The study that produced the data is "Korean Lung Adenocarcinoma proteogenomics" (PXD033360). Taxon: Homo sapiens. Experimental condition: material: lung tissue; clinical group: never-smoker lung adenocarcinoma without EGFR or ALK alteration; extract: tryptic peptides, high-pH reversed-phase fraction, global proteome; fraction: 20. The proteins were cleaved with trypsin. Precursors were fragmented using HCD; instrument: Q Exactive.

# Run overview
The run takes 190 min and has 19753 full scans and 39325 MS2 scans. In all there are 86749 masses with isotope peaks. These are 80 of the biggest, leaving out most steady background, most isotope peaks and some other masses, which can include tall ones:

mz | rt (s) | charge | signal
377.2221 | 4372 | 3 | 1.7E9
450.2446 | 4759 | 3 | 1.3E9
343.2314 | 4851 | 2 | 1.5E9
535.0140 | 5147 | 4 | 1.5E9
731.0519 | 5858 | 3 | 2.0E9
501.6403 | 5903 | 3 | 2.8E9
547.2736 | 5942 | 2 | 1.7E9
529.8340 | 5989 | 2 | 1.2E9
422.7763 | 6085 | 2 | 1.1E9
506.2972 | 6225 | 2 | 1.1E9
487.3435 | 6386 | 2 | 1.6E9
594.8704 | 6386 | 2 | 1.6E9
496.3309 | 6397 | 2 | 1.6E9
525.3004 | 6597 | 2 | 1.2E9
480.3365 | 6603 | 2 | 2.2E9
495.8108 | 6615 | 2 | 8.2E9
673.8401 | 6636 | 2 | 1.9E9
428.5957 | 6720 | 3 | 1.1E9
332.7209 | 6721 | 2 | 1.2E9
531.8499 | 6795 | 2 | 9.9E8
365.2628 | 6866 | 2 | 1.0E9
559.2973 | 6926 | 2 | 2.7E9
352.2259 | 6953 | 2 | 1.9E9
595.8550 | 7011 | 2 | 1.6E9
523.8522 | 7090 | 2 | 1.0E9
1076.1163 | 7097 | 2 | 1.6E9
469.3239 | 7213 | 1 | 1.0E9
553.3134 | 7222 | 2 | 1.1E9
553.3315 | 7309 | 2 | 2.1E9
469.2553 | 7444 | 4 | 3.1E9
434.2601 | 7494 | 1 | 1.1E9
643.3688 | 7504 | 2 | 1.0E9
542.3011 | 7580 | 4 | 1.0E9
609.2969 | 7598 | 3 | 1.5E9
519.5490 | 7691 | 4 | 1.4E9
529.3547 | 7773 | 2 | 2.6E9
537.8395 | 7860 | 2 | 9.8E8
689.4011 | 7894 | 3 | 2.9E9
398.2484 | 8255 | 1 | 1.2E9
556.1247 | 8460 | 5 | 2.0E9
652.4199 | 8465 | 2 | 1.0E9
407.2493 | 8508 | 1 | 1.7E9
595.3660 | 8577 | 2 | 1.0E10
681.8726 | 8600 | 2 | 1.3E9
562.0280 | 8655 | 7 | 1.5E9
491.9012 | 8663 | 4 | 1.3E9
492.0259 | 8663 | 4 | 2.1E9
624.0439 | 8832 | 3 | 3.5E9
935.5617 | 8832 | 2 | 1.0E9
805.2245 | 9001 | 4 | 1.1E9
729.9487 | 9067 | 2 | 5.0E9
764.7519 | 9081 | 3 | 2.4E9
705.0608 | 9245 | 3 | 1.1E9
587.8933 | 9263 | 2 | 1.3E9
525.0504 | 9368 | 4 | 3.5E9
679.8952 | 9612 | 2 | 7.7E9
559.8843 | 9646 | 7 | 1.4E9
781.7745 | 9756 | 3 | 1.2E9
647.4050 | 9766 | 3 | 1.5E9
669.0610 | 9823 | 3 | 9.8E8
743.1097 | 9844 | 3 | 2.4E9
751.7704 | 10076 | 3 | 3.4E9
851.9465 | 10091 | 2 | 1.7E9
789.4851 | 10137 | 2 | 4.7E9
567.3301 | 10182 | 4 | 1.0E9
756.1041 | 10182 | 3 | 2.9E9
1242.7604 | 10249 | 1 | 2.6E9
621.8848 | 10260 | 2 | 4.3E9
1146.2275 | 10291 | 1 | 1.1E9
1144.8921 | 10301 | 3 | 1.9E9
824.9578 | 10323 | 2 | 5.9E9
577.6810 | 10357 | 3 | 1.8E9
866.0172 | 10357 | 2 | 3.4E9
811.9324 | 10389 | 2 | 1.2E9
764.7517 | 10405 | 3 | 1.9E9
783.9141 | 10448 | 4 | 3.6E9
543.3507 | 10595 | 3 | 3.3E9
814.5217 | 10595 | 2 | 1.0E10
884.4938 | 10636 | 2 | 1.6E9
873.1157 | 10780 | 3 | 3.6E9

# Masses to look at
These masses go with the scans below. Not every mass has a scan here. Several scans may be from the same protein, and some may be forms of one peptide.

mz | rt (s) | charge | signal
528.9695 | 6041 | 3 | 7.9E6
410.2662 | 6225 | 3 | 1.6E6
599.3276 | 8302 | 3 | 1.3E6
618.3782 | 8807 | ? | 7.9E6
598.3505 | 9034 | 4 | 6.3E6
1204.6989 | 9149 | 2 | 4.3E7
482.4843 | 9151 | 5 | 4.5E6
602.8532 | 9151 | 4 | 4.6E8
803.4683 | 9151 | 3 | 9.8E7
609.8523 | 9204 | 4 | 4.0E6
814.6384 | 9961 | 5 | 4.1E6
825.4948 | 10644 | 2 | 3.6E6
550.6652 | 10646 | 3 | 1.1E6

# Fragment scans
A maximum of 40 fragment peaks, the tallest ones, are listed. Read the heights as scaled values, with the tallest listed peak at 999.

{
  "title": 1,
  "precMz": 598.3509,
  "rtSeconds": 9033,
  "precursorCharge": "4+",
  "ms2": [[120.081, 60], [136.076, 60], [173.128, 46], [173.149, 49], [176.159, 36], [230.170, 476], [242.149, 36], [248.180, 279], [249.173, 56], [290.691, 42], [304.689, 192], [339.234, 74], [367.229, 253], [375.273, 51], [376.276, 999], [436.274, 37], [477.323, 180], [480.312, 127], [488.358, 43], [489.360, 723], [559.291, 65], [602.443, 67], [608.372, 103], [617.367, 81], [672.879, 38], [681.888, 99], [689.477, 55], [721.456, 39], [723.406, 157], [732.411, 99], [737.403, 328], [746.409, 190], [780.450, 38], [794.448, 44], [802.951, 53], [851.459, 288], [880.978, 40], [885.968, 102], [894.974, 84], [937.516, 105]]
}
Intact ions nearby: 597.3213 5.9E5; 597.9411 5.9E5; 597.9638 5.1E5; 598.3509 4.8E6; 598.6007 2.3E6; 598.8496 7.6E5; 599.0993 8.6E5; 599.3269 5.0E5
Rank 1: not identified

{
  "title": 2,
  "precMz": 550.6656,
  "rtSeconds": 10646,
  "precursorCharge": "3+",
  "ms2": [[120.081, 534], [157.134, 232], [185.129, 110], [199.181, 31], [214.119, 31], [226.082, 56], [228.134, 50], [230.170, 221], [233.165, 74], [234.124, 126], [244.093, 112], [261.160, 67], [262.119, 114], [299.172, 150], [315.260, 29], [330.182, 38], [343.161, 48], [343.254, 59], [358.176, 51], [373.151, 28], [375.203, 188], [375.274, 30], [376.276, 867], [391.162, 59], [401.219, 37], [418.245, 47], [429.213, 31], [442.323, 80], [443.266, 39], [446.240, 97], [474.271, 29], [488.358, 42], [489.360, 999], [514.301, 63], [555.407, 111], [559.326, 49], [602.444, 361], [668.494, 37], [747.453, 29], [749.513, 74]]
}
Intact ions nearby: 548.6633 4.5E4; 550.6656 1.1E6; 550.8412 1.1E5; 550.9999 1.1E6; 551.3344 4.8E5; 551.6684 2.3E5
Rank 1: ALNFLVNEFLLK(tmt)
Match confidence: 0.99
Ions assigned: 489.36 -> y2+, 376.28 -> y1+, 120.08 -> immonium F, 602.44 -> y3+, 157.13 -> a2+, 230.17 -> tag ion, 375.20 -> internal LNF, 299.17 -> b3+, 234.12 -> internal NF-CO, 262.12 -> internal NF, 244.09 -> internal NE, 185.13 -> b2+, 446.24 -> b4+, 749.51 -> y4+, 233.17 -> internal FL-CO, 261.16 -> internal FL, 391.16 -> internal NEF, 226.08 -> internal NE-H2O, 228.13 -> internal LN, 559.33 -> b5+, 343.16 -> internal VNE, 418.25 -> a4+, 429.21 -> b4-NH3+, 214.12 -> internal VN, 474.27 -> internal NFLV, 373.15 -> internal NEF-H2O

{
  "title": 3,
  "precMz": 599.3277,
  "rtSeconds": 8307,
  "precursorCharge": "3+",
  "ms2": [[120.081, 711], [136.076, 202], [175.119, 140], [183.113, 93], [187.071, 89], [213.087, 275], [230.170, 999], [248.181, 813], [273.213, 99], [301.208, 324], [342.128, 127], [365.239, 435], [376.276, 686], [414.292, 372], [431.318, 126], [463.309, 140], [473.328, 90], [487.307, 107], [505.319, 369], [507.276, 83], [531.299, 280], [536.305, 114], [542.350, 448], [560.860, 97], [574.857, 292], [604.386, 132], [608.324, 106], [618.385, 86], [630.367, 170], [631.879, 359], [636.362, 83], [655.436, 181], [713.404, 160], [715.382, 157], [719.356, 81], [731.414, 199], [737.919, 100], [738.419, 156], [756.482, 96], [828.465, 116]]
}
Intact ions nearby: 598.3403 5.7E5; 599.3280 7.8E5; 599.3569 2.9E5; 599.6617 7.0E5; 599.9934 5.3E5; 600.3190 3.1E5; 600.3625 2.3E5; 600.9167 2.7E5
Rank 1: (tmt)-QVEELLM(ox)AMEK(tmt) picked at isotope +1
Match confidence: 0.95
Ions assigned: 230.17 -> tag ion, 376.28 -> y1+, 505.32 -> y2+, 715.38 -> b4+, 828.47 -> b5+, 487.31 -> y2-H2O+, 636.36 -> y3+

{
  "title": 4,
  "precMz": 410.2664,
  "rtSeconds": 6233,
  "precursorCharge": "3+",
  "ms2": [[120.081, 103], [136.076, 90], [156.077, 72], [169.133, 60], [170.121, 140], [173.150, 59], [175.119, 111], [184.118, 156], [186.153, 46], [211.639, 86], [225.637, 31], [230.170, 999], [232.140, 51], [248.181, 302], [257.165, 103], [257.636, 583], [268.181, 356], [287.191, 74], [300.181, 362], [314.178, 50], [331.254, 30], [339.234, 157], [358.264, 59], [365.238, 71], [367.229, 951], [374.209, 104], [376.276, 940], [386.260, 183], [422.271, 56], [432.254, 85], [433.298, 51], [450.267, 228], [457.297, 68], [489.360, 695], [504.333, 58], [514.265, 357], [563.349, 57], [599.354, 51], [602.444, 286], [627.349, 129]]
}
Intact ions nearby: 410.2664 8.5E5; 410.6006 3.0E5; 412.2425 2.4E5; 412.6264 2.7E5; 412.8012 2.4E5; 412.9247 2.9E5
Rank 1: (ac)-MLNIILIK(tmt)
Match confidence: 0.95
Ions assigned: 230.17 -> tag ion, 376.28 -> y1+, 489.36 -> y2+, 514.27 -> b4+, 602.44 -> y3+, 627.35 -> b5+, 358.26 -> y4++, 599.35 -> a5+

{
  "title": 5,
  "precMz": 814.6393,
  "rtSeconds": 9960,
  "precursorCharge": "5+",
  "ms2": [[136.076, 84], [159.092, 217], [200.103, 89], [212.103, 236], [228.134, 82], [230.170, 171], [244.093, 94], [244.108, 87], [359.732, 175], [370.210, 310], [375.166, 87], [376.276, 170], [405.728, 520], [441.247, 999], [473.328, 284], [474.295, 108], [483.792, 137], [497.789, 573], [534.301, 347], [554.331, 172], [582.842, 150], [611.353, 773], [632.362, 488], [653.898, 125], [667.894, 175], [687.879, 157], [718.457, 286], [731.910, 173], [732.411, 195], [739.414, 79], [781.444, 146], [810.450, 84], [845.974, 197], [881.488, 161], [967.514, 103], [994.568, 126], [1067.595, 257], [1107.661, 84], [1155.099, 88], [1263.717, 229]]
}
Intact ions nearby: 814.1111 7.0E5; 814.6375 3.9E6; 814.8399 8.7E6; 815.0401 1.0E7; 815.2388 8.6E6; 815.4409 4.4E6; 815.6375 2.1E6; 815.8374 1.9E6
Rank 1: (tmt)-LMHQAALLGGLIQDAPNYGWEVAQPVPHDWRK(tmt)
Match confidence: 0.99
Ions assigned: 441.25 -> b6++, 611.35 -> b3+, 497.79 -> b7++, 405.73 -> b5++, 632.36 -> y8++, 534.30 -> y6++, 370.21 -> b4++, 718.46 -> y3+, 1067.60 -> y6+, 212.10 -> internal PN, 1263.72 -> y8+, 159.09 -> immonium W, 845.97 -> b14++, 732.41 -> y10++ 13C, 667.89 -> b11++, 359.73 -> y3++, 731.91 -> y10++, 554.33 -> b8++, 230.17 -> tag ion, 376.28 -> y1+, 881.49 -> b6+, 687.88 -> y9-NH3++, 582.84 -> b9++, 781.44 -> y11++, 994.57 -> b7+, 474.30 -> b2+, 967.51 -> y14++, 244.09 -> internal QD, 200.10 -> internal QA, 244.11 -> internal GW, 375.17 -> internal PNY, 810.45 -> b5+, 1107.66 -> b8+, 136.08 -> immonium Y, 228.13 -> internal LGG, 739.41 -> b4+

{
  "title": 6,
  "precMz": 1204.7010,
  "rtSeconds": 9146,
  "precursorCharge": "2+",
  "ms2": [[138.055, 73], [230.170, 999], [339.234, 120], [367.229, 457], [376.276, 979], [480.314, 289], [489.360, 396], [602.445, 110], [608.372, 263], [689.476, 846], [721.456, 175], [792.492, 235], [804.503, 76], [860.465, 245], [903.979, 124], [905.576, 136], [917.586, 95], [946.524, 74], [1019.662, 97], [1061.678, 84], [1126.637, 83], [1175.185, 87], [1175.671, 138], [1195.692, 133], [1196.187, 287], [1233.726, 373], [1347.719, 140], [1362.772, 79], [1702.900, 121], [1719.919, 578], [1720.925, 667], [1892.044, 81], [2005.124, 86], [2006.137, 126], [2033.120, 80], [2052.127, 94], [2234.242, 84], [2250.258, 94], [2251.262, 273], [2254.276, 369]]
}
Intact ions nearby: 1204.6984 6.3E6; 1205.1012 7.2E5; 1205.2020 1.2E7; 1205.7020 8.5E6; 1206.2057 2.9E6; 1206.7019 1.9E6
Rank 1: (tmt)-HLQLAIRGDEELDSLIK(tmt)
Match confidence: 0.99
Ions assigned: 230.17 -> tag ion, 376.28 -> y1+, 689.48 -> y4+, 1720.93 -> b13+ 13C, 1719.92 -> b13+, 367.23 -> b1+, 489.36 -> y2+, 1233.73 -> b9+, 480.31 -> b2+, 1196.19 -> prec-NH3++, 608.37 -> b3+, 860.47 -> b13++, 792.49 -> b5+, 721.46 -> b4+, 1347.72 -> y10+, 1175.67 -> y8+, 905.58 -> b6+, 1195.69 -> prec-H2O++, 2006.14 -> a16+ 13C, 903.98 -> b14++, 1702.90 -> b13-NH3+, 339.23 -> a1+, 602.45 -> y3+, 917.59 -> y6+, 2005.12 -> a16+, 1061.68 -> b7+, 2033.12 -> b16+, 1362.77 -> b10+, 804.50 -> y5+

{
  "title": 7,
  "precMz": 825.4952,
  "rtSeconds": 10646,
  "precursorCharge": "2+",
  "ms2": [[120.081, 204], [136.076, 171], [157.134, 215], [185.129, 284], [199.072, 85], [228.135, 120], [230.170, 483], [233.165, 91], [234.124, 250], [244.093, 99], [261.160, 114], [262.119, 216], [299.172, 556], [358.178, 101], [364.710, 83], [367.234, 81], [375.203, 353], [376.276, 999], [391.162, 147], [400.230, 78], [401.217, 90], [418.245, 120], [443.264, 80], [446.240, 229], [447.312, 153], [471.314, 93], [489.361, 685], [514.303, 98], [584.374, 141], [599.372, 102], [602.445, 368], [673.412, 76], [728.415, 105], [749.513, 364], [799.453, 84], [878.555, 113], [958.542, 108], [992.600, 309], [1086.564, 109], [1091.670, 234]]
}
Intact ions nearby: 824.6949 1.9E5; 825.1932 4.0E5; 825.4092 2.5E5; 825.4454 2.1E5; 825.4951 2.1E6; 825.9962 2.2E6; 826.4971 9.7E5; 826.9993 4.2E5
Same neutral mass as scan 2, at another charge and at about the same time. Recurring here: scan 2's b2+, b3+, b4+, y1+, y2+, y3+ and y4+.
Rank 1: ALNFLVNEFLLK(tmt)
Match confidence: 0.99
Ions assigned: 376.28 -> y1+, 489.36 -> y2+, 299.17 -> b3+, 230.17 -> tag ion, 602.45 -> y3+, 749.51 -> y4+, 375.20 -> internal LNF, 992.60 -> y6+, 185.13 -> b2+, 234.12 -> internal NF-CO, 1091.67 -> y7+, 446.24 -> b4+, 262.12 -> internal NF, 157.13 -> a2+, 120.08 -> immonium F, 391.16 -> internal NEF, 418.25 -> a4+, 228.14 -> internal LN, 261.16 -> internal FL, 878.56 -> y5+, 244.09 -> internal NE, 233.17 -> internal FL-CO

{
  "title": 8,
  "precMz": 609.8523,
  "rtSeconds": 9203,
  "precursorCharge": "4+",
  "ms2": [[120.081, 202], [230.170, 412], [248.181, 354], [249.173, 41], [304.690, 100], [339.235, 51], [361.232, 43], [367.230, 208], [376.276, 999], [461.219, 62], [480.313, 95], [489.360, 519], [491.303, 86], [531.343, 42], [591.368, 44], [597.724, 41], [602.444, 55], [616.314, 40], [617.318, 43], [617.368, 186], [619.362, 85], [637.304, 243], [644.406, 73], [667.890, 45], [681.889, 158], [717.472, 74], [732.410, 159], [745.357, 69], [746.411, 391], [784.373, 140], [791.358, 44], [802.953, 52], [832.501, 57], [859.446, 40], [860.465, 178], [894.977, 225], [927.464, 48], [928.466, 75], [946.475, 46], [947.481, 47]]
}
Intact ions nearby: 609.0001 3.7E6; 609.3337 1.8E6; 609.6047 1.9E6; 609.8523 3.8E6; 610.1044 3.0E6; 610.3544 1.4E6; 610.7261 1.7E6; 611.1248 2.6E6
Against scan 6, this peptide measures about 27.99 Da heavier. The peaks in common include that scan's b1+, b2+, b13++, y1+, y2+ and y3+. Moved by the same mass: scan 6's y4+ to 717.47, y5+ to 832.50.
Rank 1: (tmt)-HLQLAIRGDEELDS(fo)LIK(tmt)
Match confidence: 0.90
Ions assigned: 376.28 -> y1+, 489.36 -> y2+, 230.17 -> tag ion, 746.41 -> b11++, 367.23 -> b1+, 617.37 -> b9++, 860.47 -> b13++, 681.89 -> b10++, 304.69 -> b3++, 480.31 -> b2+, 717.47 -> y4+, 832.50 -> y5+, 602.44 -> y3+, 802.95 -> b12++, 339.24 -> a1+, 361.23 -> b4++, 531.34 -> b7++

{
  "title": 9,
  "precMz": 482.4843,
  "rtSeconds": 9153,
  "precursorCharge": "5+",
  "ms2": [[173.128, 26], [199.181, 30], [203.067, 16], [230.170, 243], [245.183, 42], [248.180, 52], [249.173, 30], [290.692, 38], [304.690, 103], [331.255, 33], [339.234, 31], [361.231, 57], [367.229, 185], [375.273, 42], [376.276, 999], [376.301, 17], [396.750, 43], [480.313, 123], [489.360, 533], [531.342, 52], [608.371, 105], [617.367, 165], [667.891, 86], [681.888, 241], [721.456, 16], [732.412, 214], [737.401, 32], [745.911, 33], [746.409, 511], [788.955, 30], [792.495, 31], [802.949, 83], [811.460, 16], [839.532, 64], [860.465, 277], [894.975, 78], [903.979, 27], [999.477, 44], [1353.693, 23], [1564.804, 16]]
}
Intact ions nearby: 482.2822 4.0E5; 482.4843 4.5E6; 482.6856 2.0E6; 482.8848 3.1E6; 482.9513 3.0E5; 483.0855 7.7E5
Same neutral mass as scan 6, in a different charge state and at about the same time. Recurring here: that scan's b2+, b3+, b4+, b5+, b13++, b14++, y1+ and y2+.
Rank 1: (tmt)-HLQLAIRGDEELDSLIK(tmt)
Match confidence: 0.99
Ions assigned: 376.28 -> y1+, 489.36 -> y2+, 746.41 -> b11++, 860.47 -> b13++, 230.17 -> tag ion, 681.89 -> b10++, 367.23 -> b1+, 617.37 -> b9++, 480.31 -> b2+, 608.37 -> b3+, 304.69 -> b3++, 802.95 -> b12++, 894.98 -> b14-H2O++, 361.23 -> b4++, 531.34 -> b7++, 396.75 -> b5++, 245.18 -> y2++, 737.40 -> b11-H2O++, 339.23 -> a1+, 792.50 -> b5+, 903.98 -> b14++, 203.07 -> internal DS, 721.46 -> b4+

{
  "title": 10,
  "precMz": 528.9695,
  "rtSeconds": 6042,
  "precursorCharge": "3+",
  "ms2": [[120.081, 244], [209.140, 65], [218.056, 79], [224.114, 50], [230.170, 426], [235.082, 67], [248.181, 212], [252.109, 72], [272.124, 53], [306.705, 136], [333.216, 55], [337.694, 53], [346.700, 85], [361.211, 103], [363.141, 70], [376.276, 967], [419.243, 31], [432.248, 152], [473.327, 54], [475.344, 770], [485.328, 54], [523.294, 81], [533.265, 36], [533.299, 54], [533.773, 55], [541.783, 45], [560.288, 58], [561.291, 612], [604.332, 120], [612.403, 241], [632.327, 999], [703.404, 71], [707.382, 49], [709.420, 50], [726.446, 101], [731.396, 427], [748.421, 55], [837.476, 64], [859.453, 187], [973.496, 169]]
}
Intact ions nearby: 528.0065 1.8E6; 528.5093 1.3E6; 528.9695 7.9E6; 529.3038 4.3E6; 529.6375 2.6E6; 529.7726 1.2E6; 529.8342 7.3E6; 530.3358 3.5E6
Rank 1: (tmt)-MAEAVQNHVK(tmt)
Match confidence: 0.99
Ions assigned: 632.33 -> b4+, 376.28 -> y1+, 475.34 -> y2+, 561.29 -> b3+, 731.40 -> b5+, 230.17 -> tag ion, 612.40 -> y3+, 859.45 -> b6+, 973.50 -> b7+, 432.25 -> b2+, 306.71 -> y3++, 604.33 -> y9-NH3++, 361.21 -> b1+, 726.45 -> y4+, 523.29 -> prec-NH3+++, 252.11 -> internal NH, 703.40 -> a5+, 837.48 -> y5-NH3+, 333.22 -> a1+, 533.30 -> a3+, 272.12 -> internal AEA, 224.11 -> internal NH-CO, 709.42 -> y4-NH3+, 419.24 -> y5-NH3++

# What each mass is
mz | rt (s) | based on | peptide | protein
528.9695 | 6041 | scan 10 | (tmt)-MAEAVQNHVK(tmt) | TXNRD2
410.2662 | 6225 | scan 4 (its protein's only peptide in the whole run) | (ac)-MLNIILIK(tmt) | WSB1 (rests on one peptide)
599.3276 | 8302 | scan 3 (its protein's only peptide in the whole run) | (tmt)-QVEELLM(ox)AMEK(tmt) picked at isotope +1 | ERC1 (rests on one peptide)
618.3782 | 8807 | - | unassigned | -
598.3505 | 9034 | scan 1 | unassigned | -
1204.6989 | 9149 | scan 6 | (tmt)-HLQLAIRGDEELDSLIK(tmt) | H2AZ1 (or a close relative)
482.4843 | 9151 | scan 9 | (tmt)-HLQLAIRGDEELDSLIK(tmt) | H2AZ1 (or a close relative)
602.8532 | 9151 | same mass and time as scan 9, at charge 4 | (tmt)-HLQLAIRGDEELDSLIK(tmt) | H2AZ1 (or a close relative)
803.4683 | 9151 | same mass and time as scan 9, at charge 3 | (tmt)-HLQLAIRGDEELDSLIK(tmt) | H2AZ1 (or a close relative)
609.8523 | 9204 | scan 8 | (tmt)-HLQLAIRGDEELDS(fo)LIK(tmt) | H2AZ1 (or a close relative)
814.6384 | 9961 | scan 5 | (tmt)-LMHQAALLGGLIQDAPNYGWEVAQPVPHDWRK(tmt) | TXNRD2
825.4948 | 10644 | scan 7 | ALNFLVNEFLLK(tmt) | RELCH
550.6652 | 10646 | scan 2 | ALNFLVNEFLLK(tmt) | RELCH

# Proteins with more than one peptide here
- Scans 5 and 10: 2 peptides of Thioredoxin reductase 2, mitochondrial (TXNRD2, Q9NNW7). These scans cover residues 96-137 of its 524 residues.